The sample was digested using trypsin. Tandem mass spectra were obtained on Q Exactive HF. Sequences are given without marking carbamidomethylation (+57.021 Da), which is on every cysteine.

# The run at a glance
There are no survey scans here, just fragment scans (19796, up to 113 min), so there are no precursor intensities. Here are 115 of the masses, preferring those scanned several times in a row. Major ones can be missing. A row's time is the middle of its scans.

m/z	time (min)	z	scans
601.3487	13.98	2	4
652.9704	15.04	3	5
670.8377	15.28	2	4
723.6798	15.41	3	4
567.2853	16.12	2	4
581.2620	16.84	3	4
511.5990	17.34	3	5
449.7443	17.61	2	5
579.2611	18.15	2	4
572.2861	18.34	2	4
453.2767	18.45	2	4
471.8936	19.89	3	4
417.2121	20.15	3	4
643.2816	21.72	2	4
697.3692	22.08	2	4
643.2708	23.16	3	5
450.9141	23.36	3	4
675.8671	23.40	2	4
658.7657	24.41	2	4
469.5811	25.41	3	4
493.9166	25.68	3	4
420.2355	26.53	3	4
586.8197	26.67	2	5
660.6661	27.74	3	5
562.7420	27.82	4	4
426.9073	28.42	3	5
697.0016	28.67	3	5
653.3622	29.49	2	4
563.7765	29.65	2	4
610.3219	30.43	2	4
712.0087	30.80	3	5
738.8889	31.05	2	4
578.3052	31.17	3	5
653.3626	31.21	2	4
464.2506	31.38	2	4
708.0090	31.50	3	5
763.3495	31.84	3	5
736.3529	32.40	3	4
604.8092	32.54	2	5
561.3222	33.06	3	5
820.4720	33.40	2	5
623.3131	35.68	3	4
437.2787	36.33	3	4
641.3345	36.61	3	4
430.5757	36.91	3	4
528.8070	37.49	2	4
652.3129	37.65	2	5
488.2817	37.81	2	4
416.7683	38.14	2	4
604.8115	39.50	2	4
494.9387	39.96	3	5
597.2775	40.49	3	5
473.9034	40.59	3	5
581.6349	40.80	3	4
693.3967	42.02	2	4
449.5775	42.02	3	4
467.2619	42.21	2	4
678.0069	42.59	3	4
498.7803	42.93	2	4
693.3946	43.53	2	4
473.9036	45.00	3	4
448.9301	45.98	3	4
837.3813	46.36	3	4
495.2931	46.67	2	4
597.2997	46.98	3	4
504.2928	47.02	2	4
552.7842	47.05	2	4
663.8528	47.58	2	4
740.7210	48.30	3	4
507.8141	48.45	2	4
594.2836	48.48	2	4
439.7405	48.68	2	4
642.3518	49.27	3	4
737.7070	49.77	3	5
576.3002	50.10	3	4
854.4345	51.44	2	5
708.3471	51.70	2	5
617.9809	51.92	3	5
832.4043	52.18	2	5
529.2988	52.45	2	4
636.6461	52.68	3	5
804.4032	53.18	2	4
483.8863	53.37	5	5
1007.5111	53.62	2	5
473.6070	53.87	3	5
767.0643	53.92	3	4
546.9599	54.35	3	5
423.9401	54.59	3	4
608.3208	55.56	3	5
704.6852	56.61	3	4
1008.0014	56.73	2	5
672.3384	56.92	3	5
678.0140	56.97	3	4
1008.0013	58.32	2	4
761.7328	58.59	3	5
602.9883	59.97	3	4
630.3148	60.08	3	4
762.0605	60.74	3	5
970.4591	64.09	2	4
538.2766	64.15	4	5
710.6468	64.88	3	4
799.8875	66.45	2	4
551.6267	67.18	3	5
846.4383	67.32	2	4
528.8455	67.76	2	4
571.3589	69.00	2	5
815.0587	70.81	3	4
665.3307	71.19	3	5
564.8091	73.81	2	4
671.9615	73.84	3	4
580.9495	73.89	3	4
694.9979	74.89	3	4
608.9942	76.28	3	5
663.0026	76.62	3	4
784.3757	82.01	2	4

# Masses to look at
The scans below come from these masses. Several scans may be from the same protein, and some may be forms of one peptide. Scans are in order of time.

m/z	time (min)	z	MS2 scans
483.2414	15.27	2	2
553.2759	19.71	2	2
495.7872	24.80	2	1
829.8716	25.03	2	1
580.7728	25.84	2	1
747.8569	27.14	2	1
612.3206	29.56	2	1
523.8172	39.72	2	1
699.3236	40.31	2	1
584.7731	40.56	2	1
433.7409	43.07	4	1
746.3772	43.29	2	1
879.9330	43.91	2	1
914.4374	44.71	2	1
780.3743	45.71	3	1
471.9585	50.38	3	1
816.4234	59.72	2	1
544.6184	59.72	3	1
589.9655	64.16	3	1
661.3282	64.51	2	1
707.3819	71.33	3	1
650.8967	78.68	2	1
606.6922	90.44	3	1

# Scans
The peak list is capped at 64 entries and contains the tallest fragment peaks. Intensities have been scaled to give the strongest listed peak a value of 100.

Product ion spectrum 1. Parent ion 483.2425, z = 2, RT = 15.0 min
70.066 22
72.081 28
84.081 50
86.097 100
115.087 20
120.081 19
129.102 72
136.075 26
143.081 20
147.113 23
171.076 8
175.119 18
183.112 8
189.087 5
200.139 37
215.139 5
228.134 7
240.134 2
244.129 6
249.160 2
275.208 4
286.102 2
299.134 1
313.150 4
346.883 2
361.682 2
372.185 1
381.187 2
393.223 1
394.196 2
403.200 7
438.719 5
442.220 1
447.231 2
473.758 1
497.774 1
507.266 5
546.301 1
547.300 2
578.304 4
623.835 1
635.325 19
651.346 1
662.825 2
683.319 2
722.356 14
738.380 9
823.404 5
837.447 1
Peak annotations:
115.087	a2+
120.081	immonium F
143.081	b2+
175.119	y1+
244.129	b3+
313.150	b4-H2O+
361.682	y7++
393.223	y3+
403.200	y8-H2O++
438.719	y9-H2O++
507.266	y4+
578.304	y5+
635.325	y6+
722.356	y7+
823.404	y8+
Peptide call: AATSGANFAR
Estimated confidence: 99%

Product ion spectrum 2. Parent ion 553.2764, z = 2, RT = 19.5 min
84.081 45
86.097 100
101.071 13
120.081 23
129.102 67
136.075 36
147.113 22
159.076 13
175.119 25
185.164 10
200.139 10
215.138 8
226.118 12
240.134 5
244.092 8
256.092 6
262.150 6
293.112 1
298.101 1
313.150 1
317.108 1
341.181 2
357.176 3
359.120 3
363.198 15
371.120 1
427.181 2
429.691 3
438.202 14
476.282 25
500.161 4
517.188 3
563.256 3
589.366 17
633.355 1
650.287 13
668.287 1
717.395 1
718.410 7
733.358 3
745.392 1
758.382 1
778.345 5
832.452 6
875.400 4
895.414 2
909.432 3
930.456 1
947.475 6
Peak annotations:
86.097	immonium L/I
159.076	b2+
175.119	y1+
215.138	internal LT
244.092	internal NE
256.092	b3-H2O+
262.150	y2+
317.108	internal SDN
357.176	internal NEI
359.120	internal DNE
363.198	y3+
371.120	b4-NH3+
476.282	y4+
500.161	b5-NH3+
517.188	b5+
589.366	y5+
718.410	y6+
832.452	y7+
930.456	y8-NH3+
947.475	y8+
Peptide call: ASDNEILTSR
Estimated confidence: 99%

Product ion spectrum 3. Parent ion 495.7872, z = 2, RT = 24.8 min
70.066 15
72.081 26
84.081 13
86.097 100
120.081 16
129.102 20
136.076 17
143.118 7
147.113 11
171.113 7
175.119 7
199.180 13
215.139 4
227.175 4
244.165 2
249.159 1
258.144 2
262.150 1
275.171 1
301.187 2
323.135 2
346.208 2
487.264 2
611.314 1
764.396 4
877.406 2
Peak annotations:
72.081	immonium V
84.081	immonium K-NH3
86.097	immonium L/I
129.102	y1-H2O+
143.118	internal VA-CO
147.113	y1+
171.113	internal VA
199.180	a2+
227.175	b2+
258.144	y2-NH3+
275.171	y2+
346.208	y3+
764.396	y7+
Peptide call: LLSTMVAQK
Estimated confidence: 98%

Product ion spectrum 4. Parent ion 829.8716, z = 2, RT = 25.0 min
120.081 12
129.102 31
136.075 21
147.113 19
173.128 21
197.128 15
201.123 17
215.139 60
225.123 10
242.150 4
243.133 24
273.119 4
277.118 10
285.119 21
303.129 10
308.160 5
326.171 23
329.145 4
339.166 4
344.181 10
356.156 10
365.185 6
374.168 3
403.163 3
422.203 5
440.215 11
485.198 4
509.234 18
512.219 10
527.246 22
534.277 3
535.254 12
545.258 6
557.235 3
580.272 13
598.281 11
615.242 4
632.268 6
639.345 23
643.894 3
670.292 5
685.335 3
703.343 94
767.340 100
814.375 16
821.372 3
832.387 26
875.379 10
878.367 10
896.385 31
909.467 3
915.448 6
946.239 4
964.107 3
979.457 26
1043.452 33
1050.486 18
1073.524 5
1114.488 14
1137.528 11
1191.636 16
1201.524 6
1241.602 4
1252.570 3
Peak annotations:
120.081	immonium F
129.102	y1-H2O+
147.113	y1+
201.123	y2-NH3+
215.139	a2+
225.123	b2-H2O+
243.133	b2+
273.119	internal NSA
277.118	internal FE
285.119	internal TNS-H2O
303.129	internal TNS
326.171	b3-H2O+
344.181	b3+
365.185	y3+
374.168	internal FEP
403.163	internal PSSM
440.215	b4-H2O+
527.246	b5-H2O+
545.258	b5+
598.281	b6-H2O+
670.292	y6+
703.343	y7-CH4SO+
767.340	y7+
832.387	y8-CH4SO+
875.379	b8-NH3+
878.367	y8-H2O+
896.385	y8+
979.457	y9-CH4SO+
1043.452	y9+
1050.486	y10-CH4SO+
1114.488	y10+
1137.528	y11-CH4SO+
1201.524	y11+
Peptide call: EITNSAFEPSSMM(ox)AK
Estimated confidence: 95%
Could also be: EITNSAFEPSSM(ox)MAK 5%
The site of the modification is ambiguous.

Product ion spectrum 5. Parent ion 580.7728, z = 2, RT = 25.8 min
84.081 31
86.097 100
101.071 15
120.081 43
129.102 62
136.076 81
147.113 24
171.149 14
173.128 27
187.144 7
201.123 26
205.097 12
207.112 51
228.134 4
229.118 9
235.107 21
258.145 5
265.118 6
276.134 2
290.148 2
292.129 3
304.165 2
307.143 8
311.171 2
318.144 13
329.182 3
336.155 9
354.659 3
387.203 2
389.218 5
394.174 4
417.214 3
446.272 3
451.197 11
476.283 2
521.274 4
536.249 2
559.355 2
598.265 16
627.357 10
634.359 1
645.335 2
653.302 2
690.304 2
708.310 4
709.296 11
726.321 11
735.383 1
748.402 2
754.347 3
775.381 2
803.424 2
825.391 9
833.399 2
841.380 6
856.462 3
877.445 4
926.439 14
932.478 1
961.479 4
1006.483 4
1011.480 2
Peak annotations:
84.081	immonium K-NH3
101.071	immonium Q
120.081	immonium F
129.102	y1-H2O+
136.076	immonium Y
147.113	y1+
173.128	internal TV-CO
201.123	internal TV
205.097	internal FG
207.112	a2+
228.134	internal VQ
235.107	b2+
265.118	internal YT
276.134	internal QF
292.129	internal FGS
307.143	y2+
311.171	internal TVQ-H2O
318.144	b3-H2O+
329.182	internal TVQ
336.155	b3+
354.659	y6-H2O++
394.174	y3+
417.214	b4-H2O+
451.197	y4+
536.249	y9-H2O++
598.265	y5+
708.310	y6-H2O+
709.296	y6-NH3+
726.321	y6+
825.391	y7+
926.439	y8+
Peptide call: AYTVQFGSCK
Estimated confidence: 99%

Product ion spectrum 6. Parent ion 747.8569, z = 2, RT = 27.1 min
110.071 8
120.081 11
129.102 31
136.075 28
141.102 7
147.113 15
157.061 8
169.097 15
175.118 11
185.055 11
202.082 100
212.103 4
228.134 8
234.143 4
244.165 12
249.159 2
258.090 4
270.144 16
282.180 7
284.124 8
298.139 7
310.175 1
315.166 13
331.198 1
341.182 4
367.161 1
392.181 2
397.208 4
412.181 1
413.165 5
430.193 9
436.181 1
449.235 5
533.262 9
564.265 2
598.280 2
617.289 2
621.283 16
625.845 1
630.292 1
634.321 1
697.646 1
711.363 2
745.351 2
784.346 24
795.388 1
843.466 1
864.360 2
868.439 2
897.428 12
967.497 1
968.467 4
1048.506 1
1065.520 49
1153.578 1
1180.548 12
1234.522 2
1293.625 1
Peak annotations:
129.102	y1-H2O+
136.075	immonium Y
141.102	internal PA-CO
147.113	y1+
169.097	internal PA
185.055	b2-NH3+
202.082	b2+
228.134	internal NL
234.143	y2+
282.180	internal PAI
284.124	internal DPA
298.139	b3-NH3+
315.166	b3+
397.208	internal LDPA
412.181	b4-H2O+
413.165	b4-NH3+
430.193	b4+
449.235	y4+
533.262	y10++
564.265	y5+
598.280	b6+
617.289	internal PAIYGD
621.283	y6+
711.363	b7+
784.346	y7+
897.428	y8+
968.467	y9+
1065.520	y10+
1180.548	y11+
1293.625	y12+
Peptide call: SNLDPAIYGDQSSK
Estimated confidence: 99%

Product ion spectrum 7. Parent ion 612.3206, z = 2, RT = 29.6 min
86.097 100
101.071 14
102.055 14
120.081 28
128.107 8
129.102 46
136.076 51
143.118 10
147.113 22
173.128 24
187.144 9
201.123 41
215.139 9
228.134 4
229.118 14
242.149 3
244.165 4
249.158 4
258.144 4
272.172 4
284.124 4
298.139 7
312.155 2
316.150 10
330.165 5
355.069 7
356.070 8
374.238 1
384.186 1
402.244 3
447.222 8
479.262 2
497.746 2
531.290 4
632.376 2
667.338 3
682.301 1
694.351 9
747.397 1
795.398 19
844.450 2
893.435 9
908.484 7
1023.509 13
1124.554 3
Peak annotations:
86.097	immonium L/I
102.055	immonium E
136.076	immonium Y
173.128	a2+
187.144	internal LT-CO
201.123	b2+
215.139	internal LT
228.134	internal NI
229.118	internal DL
298.139	b3-H2O+
312.155	internal TDL-H2O
316.150	b3+
330.165	internal TDL
402.244	y3+
531.290	y4+
694.351	y5+
795.398	y6+
908.484	y7+
1023.509	y8+
1124.554	y9+
Peptide call: VTDLTYENIR
Estimated confidence: 99%

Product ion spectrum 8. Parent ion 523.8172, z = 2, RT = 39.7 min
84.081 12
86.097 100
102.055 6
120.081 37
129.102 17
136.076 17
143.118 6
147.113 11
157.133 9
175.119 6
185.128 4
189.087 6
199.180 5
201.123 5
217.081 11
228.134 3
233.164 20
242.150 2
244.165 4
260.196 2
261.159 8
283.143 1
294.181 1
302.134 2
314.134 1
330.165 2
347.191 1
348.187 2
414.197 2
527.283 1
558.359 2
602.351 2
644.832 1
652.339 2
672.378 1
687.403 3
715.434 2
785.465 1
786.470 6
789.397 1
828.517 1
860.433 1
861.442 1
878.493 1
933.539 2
Peak annotations:
84.081	immonium K-NH3
86.097	immonium L/I
102.055	immonium E
120.081	immonium F
129.102	y1-H2O+
147.113	y1+
233.164	a2+
260.196	y2+
261.159	b2+
414.197	internal VEQG
558.359	y5+
687.403	y6+
786.470	y7+
933.539	y8+
Peptide call: IFVEQGIIK
Estimated confidence: 90%

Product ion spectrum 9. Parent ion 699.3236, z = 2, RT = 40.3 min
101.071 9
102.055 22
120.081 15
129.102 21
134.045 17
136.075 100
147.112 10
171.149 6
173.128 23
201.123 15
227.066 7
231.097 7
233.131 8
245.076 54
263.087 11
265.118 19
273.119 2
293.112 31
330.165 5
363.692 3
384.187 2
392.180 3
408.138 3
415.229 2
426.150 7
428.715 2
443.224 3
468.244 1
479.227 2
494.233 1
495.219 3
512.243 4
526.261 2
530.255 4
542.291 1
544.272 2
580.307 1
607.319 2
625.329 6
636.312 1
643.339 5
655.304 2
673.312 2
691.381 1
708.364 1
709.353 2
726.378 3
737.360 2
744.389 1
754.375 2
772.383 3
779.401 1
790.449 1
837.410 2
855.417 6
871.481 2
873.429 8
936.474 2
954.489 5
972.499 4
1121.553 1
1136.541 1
Peak annotations:
101.071	immonium Q
102.055	immonium E
134.045	y1+
136.075	immonium Y
173.128	a2+
201.123	b2+
231.097	internal TE
245.076	y2-H2O+
263.087	y2+
265.118	internal YE-CO
273.119	internal SGQ
293.112	internal YE
330.165	internal TEV
384.187	b5-H2O+
392.180	internal EVY
408.138	y3-H2O+
426.150	y3+
512.243	b6-H2O+
530.255	b6+
625.329	b7-H2O+
643.339	b7+
726.378	b8-H2O+
744.389	b8+
855.417	b9-H2O+
873.429	b9+
954.489	b10-H2O+
972.499	b10+
Peptide call: TVGSGQITEVYED
Estimated confidence: 99%

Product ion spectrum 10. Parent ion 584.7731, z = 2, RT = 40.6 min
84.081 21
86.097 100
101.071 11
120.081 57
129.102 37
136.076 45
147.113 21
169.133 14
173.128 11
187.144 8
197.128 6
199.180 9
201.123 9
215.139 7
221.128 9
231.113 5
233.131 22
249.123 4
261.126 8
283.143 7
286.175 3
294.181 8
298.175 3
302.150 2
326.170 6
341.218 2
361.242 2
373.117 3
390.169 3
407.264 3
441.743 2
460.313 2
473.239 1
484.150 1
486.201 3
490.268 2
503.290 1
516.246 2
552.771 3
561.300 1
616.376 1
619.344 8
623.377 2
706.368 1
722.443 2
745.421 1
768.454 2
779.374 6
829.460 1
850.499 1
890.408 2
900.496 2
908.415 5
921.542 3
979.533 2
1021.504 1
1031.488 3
Peak annotations:
84.081	immonium K-NH3
86.097	immonium L/I
120.081	immonium F
129.102	y1-H2O+
147.113	y1+
197.128	b2-CH4SO+
233.131	a2+
261.126	b2+
294.181	y2+
326.170	b3-CH4SO+
373.117	internal CPD
390.169	b3+
407.264	y3+
473.239	internal PDIF
486.201	b4-CH4SO+
552.771	parent-CH4SO++
619.344	y5+
779.374	y6+
890.408	y7-H2O+
908.415	y7+
1021.504	y8+
Peptide call: M(ox)LECPDIFK
Estimated confidence: 99%

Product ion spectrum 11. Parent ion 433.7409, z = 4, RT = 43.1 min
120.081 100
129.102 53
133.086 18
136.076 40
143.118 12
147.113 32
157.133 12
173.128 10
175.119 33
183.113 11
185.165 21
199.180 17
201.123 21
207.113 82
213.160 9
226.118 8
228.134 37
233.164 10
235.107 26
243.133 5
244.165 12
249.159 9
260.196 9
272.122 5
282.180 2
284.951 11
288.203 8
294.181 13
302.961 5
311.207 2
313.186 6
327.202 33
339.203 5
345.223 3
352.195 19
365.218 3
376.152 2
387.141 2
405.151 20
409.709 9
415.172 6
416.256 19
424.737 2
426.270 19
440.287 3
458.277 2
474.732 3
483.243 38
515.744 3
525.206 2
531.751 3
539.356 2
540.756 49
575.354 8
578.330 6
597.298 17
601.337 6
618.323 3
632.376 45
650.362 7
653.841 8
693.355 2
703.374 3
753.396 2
Peak annotations:
120.081	immonium F
175.119	y1+
228.134	b2+
313.186	internal NVV
327.202	b3+
352.195	y5++
409.709	y6++
426.270	b4+
474.732	y7-NH3++
483.243	y7++
531.751	y8-H2O++
539.356	b5+
540.756	y8++
597.298	y9++
653.841	y10++
Peptide call: INVVILDFDDEKRR
Estimated confidence: 99%

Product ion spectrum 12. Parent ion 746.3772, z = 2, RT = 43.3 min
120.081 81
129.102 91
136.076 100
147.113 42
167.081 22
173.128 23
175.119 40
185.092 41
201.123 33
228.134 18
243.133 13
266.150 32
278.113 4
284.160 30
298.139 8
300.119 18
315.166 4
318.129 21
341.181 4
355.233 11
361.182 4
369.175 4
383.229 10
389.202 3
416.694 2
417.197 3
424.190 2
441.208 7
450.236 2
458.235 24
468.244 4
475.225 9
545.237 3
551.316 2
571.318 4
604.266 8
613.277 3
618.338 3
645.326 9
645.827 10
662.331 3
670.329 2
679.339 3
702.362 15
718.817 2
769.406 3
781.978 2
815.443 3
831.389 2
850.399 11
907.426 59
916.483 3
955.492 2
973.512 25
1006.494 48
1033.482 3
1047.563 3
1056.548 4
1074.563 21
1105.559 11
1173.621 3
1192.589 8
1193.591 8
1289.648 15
Peak annotations:
120.081	immonium F
175.119	y1+
185.092	b2-H2O+
266.150	internal PSV-H2O
284.160	internal PSV
361.182	y3+
369.175	b4-H2O+
383.229	internal PSVV
417.197	y7-NH3++
468.244	b5-H2O+
475.225	y4+
604.266	y5+
645.326	y12++
645.827	y12++ M+1
850.399	y7+
907.426	y8+
1006.494	y9+
1105.559	y10+
1192.589	y11+
1193.591	y11+ M+1
1289.648	y12+
Peptide call: TTPSVVGFVENGER
Estimated confidence: 99%

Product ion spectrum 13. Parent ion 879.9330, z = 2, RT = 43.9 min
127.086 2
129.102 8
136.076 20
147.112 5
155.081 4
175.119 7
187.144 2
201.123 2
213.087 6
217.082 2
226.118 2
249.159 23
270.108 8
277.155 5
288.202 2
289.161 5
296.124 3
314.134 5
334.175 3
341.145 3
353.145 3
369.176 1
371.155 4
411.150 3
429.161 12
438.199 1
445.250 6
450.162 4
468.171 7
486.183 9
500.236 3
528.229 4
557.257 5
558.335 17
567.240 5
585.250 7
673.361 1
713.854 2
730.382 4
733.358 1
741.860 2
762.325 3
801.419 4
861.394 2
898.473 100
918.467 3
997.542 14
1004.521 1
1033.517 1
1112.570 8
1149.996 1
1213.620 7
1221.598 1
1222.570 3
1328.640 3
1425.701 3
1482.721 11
Peak annotations:
127.086	internal GP-CO
155.081	internal GP
175.119	y1+
226.118	internal PAG
289.161	y3+
341.145	internal PAGD
445.250	y5+
558.335	y6+
673.361	y7+
730.382	y8+
762.325	b7+
801.419	y9+
861.394	b8+
898.473	y10+
997.542	y11+
1112.570	y12+
Peptide call: LIGPDEDVPAGDIGVGGR with a sodium ion in place of a proton (+21.982 Da) (unlocalised)
Estimated confidence: 90%

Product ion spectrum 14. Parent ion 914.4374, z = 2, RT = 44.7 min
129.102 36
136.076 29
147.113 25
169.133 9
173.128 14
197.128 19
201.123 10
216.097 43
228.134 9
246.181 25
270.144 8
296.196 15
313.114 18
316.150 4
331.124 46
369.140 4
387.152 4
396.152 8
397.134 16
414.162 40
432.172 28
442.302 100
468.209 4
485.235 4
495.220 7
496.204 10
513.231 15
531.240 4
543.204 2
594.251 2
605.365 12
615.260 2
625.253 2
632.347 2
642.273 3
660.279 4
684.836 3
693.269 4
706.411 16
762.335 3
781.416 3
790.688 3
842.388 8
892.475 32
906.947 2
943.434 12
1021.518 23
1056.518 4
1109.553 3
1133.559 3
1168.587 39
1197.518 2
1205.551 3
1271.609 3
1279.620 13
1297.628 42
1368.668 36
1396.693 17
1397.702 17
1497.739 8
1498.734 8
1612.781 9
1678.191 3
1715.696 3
Peak annotations:
129.102	y1-H2O+
136.076	immonium Y
147.113	y1+
169.133	internal PV-CO
173.128	internal TV-CO
197.128	internal PV
201.123	internal TV
216.097	b2+
246.181	y2+
296.196	internal PVV
313.114	b3-H2O+
316.150	internal DTV
331.124	b3+
414.162	b4-H2O+
432.172	b4+
442.302	y4+
513.231	b5-H2O+
531.240	b5+
605.365	y5+
642.273	b6-H2O+
660.279	b6+
706.411	y6+
892.475	y8+
1021.518	y9+
1168.587	y10+
1279.620	y11-H2O+
1297.628	y11+
1396.693	y12+
1397.702	y12+ M+1
1497.739	y13+
1498.734	y13+ M+1
1612.781	y14+
Peptide call: TNDTVEFEGETYPVVK
Estimated confidence: 99%

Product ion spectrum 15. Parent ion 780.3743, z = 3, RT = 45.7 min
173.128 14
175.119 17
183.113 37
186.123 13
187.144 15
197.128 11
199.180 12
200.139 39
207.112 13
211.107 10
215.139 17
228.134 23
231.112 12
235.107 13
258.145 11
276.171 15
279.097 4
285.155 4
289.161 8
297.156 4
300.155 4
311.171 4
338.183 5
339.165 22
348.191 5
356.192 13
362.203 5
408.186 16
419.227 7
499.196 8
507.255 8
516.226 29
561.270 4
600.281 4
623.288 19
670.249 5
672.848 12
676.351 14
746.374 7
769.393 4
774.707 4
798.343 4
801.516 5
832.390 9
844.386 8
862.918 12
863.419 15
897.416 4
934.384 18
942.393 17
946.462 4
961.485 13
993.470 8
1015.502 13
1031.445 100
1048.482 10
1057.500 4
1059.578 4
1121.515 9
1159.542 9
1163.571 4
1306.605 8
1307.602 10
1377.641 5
Peak annotations:
186.123	internal GK
200.139	a2+
207.112	internal SF-CO
211.107	b2-NH3+
228.134	b2+
235.107	internal SF
258.145	y3-NH3+
276.171	internal FK
338.183	b3-H2O+
339.165	b3-NH3+
348.191	internal SFI
356.192	b3+
362.203	y4+
419.227	internal SFIA
499.196	b4-NH3+
516.226	b4+
670.249	internal PPGCQ(deam)E
774.707	parent-NH3+++
862.918	y16++
863.419	y16++ M+1
934.384	y9+
1015.502	b9-H2O+
1031.445	y10+
1159.542	y11+
1306.605	y12+
1307.602	y12+ M+1
1377.641	y13+
Peptide call: QVQCVSFIAFKPPGCQ(deam)ESGKA
Estimated confidence: 95%

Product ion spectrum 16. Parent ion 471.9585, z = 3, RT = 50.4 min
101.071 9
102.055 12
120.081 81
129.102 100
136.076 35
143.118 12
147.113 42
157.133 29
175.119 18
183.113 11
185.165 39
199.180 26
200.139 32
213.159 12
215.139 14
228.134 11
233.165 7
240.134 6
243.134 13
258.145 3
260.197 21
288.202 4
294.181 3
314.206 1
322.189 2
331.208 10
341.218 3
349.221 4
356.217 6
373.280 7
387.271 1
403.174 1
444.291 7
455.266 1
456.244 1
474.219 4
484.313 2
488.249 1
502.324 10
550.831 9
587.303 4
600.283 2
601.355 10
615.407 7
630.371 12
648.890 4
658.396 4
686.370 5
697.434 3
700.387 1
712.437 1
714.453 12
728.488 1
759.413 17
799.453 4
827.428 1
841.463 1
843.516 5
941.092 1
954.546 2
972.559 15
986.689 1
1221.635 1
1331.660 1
Peak annotations:
102.055	immonium E
129.102	y1-H2O+
147.113	y1+
185.165	a2+
213.159	b2+
260.197	y2+
314.206	b3+
356.217	internal IIE
373.280	y3+
474.219	internal TKED
484.313	y4-H2O+
502.324	y4+
550.831	y9++
601.355	y10++
615.407	y5+
648.890	y11-H2O++
686.370	b6+
728.488	y6+
799.453	b7+
843.516	y7+
954.546	y8-H2O+
972.559	y8+
Peptide call: VLTKEDIIEIIK
Estimated confidence: 99%

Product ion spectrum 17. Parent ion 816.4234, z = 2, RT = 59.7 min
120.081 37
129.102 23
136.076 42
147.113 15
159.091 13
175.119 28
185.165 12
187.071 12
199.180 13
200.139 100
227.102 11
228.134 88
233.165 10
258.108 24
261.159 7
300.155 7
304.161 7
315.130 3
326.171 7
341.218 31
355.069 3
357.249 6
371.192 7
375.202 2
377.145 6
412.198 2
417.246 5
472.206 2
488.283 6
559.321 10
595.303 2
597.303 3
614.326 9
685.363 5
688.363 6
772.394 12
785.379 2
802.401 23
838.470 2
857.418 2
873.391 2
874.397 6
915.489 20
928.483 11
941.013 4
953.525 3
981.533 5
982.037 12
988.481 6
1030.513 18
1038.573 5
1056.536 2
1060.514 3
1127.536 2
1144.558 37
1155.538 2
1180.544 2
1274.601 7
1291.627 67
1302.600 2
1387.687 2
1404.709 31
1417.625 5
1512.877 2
Peak annotations:
120.081	immonium F
175.119	y1+
200.139	a2+
228.134	b2+
233.165	internal IF-CO
261.159	internal IF
304.161	y2+
315.130	internal NEA
341.218	b3+
375.202	internal IFN
377.145	internal FND
417.246	y3+
472.206	internal DINE
488.283	b4+
559.321	y5+
688.363	y6+
785.379	y7-NH3+
802.401	y7+
915.489	y8+
1030.513	y9+
1127.536	b10-NH3+
1144.558	b10+
1274.601	y11-NH3+
1291.627	y11+
1387.687	y12-NH3+
1404.709	y12+
Peptide call: NIIFNDINEAALQ(deam)R
Estimated confidence: 99%

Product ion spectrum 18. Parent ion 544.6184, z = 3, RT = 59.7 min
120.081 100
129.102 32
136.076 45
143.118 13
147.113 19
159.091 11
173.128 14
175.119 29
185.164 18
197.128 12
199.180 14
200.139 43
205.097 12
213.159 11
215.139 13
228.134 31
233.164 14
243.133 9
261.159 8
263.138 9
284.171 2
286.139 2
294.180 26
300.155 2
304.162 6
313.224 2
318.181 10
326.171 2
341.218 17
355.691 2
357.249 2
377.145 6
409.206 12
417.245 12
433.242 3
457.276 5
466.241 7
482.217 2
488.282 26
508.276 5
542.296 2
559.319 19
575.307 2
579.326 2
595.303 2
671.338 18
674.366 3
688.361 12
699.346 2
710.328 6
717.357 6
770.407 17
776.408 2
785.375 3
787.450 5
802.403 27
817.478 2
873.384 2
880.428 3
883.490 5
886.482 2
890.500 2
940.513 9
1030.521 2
The same neutral mass as scan 17, at another charge and at about the same time. Recurring here: that scan's b4+, y1+, y2+, y3+, y5+, y6+, y7+ and y9+.
Peak annotations:
120.081	immonium F
175.119	y1+
200.139	a2+
215.139	internal LQ(deam)-CO
228.134	b2+
233.164	internal IF-CO
243.133	internal LQ(deam)
261.159	internal IF
304.162	y2+
313.224	a3+
341.218	b3+
377.145	internal FND
417.245	y3+
488.282	b4+
542.296	y5-NH3+
559.319	y5+
671.338	y6-NH3+
688.361	y6+
699.346	b6-H2O+
717.357	b6+
785.375	y7-NH3+
802.403	y7+
1030.521	y9+
Peptide call: NIIFNDINEAALQ(deam)R
Estimated confidence: 99%

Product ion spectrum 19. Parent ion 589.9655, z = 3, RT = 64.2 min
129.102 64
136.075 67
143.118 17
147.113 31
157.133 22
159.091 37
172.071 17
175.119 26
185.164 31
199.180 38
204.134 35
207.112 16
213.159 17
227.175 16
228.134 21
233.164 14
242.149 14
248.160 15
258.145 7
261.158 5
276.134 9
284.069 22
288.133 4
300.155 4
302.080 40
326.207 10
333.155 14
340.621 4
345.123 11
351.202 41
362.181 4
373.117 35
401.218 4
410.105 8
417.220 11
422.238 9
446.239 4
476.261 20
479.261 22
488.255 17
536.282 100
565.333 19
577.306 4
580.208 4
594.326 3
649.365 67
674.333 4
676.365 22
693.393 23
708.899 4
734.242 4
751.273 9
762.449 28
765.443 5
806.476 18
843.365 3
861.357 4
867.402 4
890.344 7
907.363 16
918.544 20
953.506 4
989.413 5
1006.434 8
Peak annotations:
129.102	y1-H2O+
147.113	y1+
172.071	b2+
204.134	y2+
228.134	internal AVG
276.134	internal GAF
333.155	internal GGAF
351.202	y3+
410.105	internal M(ox)DM(ox)
422.238	y4+
479.261	y5+
536.282	y6+
649.365	y7+
734.242	b7-NH3+
751.273	b7+
762.449	y8+
843.365	b9-CH4SO+
890.344	b9-NH3+
907.363	b9+
918.544	y10+
989.413	b10-NH3+
1006.434	b10+
Peptide call: GNVM(ox)DM(ox)AVGVIIGGAFGK
Estimated confidence: 99%

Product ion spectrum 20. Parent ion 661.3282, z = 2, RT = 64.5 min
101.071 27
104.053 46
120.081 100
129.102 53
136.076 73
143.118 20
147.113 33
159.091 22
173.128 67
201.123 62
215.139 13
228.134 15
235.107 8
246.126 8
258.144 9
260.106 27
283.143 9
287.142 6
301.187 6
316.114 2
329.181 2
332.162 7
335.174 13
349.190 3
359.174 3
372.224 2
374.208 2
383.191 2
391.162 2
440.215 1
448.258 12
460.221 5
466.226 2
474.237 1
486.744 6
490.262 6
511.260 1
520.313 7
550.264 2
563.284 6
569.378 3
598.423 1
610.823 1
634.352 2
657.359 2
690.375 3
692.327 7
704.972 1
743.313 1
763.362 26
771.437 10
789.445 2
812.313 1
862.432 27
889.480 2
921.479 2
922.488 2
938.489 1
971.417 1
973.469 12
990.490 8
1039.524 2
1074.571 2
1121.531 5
Peak annotations:
101.071	immonium Q
104.053	immonium M
129.102	y1-H2O+
147.113	y1+
173.128	a2+
201.123	b2+
228.134	internal QV
260.106	internal MQ
316.114	internal AED
332.162	b3+
335.174	y3+
359.174	internal MQV
448.258	y4+
460.221	b4+
486.744	y9-H2O++
563.284	y5+
692.327	y6+
763.362	y7+
862.432	y8+
973.469	y9-NH3+
990.490	y9+
1121.531	y10+
Peptide call: SLMQVAEDLGMK
Estimated confidence: 99%

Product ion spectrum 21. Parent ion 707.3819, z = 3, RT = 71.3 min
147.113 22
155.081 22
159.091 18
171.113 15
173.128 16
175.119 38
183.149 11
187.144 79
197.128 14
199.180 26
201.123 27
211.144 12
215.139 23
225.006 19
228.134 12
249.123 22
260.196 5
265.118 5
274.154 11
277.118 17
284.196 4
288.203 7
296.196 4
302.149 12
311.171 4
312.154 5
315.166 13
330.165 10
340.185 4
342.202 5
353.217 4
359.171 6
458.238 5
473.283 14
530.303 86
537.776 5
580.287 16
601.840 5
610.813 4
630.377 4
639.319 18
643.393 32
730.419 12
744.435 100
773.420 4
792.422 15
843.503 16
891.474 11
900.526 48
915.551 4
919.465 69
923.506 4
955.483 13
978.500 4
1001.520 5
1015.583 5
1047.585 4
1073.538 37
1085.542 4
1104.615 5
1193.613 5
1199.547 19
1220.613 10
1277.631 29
Peak annotations:
155.081	internal PG
171.113	internal IG
173.128	internal VT-CO
175.119	y1+
183.149	internal PL-CO
187.144	internal TI-CO
197.128	internal TI-H2O
201.123	internal VT
211.144	internal PL
215.139	internal TI
249.123	a2+
277.118	b2+
288.203	y2+
302.149	internal PGF
330.165	b5-H2O++
340.185	internal PLE
359.171	internal PGFG
458.238	internal PGFGV
473.283	y4+
530.303	y5+
580.287	b4+
610.813	b10++
639.319	b11++
643.393	y6+
744.435	y7+
843.503	y8+
891.474	a7+
900.526	y9+
919.465	b7+
1047.585	y10+
1073.538	b9+
1104.615	y11+
1220.613	b10+
1277.631	b11+
Peptide call: FEFRPLEPGFGVTIGNALR
Estimated confidence: 99%

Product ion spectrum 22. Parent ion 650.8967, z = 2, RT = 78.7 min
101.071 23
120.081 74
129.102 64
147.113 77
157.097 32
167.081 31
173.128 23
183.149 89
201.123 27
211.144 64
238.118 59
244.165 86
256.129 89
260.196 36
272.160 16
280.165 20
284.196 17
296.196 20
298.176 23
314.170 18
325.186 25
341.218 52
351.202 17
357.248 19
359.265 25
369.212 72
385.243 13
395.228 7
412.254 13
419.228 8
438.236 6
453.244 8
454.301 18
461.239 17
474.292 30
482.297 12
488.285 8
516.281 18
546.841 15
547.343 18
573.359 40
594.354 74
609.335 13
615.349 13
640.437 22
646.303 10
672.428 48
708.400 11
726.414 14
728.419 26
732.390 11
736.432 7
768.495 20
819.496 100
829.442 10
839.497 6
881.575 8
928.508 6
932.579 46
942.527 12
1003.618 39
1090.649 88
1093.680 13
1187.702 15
Peak annotations:
120.081	immonium F
129.102	y1-H2O+
147.113	y1+
183.149	a2+
211.144	b2+
238.118	internal PSA-H2O
256.129	internal PSA
260.196	y2+
272.160	internal SAL
280.165	b3-H2O+
298.176	b3+
314.170	internal VVD
341.218	a4+
351.202	b4-H2O+
359.265	y3+
369.212	b4+
419.228	internal SALF
454.301	a5+
461.239	internal FVVD
474.292	y4+
482.297	b5+
516.281	internal PSALF
573.359	y5+
594.354	y11++
615.349	internal PSALFV
672.428	y6+
819.496	y7+
932.579	y8+
942.527	b9+
1003.618	y9+
1090.649	y10+
1187.702	y11+
Peptide call: LPSALFVVDVLK
Estimated confidence: 99%

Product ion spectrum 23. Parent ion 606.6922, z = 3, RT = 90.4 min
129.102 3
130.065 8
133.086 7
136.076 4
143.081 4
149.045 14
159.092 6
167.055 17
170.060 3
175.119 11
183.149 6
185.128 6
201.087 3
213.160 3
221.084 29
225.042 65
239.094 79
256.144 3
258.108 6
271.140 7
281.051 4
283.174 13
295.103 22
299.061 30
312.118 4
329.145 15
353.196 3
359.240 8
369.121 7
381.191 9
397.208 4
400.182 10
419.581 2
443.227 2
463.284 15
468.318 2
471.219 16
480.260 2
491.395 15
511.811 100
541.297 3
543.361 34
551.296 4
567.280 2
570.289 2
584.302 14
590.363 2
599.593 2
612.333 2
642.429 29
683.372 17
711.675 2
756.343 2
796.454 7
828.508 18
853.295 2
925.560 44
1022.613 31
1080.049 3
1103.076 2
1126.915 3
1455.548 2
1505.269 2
Peak annotations:
143.081	b2+
159.092	immonium W
175.119	y1+
185.128	internal AI
201.087	internal EA
213.160	internal IV
258.108	internal QE
271.140	b3+
329.145	internal AQE
359.240	y3+
381.191	internal PPW
400.182	b4+
443.227	a5+
463.284	y8++
471.219	b5+
480.260	internal PPWV
511.811	y9++
543.361	y5+
551.296	internal PPWVA
567.280	b6-NH3+
584.302	b6+
642.429	y6+
683.372	b7+
796.454	b8+
828.508	y7+
925.560	y8+
1022.613	y9+
Peptide call: AAQEAIVLPPWVALAIR
Estimated confidence: 99%

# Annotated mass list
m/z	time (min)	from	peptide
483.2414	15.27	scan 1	AATSGANFAR
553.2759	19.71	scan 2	ASDNEILTSR
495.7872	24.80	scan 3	LLSTMVAQK
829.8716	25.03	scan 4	EITNSAFEPSSMM(ox)AK (site uncertain)
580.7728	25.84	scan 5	AYTVQFGSCK
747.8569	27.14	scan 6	SNLDPAIYGDQSSK
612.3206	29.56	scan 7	VTDLTYENIR
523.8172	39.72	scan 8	IFVEQGIIK
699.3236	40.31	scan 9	TVGSGQITEVYED
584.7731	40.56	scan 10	M(ox)LECPDIFK
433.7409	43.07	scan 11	INVVILDFDDEKRR
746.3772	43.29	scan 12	TTPSVVGFVENGER
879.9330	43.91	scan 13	LIGPDEDVPAGDIGVGGR with a sodium ion in place of a proton (+21.982 Da); the site is not settled
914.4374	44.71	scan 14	TNDTVEFEGETYPVVK
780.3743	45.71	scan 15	QVQCVSFIAFKPPGCQ(deam)ESGKA
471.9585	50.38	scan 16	VLTKEDIIEIIK
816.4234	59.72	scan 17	NIIFNDINEAALQ(deam)R
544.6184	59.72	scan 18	NIIFNDINEAALQ(deam)R
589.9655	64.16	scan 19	GNVM(ox)DM(ox)AVGVIIGGAFGK
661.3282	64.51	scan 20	SLMQVAEDLGMK
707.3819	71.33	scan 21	FEFRPLEPGFGVTIGNALR
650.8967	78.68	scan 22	LPSALFVVDVLK
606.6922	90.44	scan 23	AAQEAIVLPPWVALAIR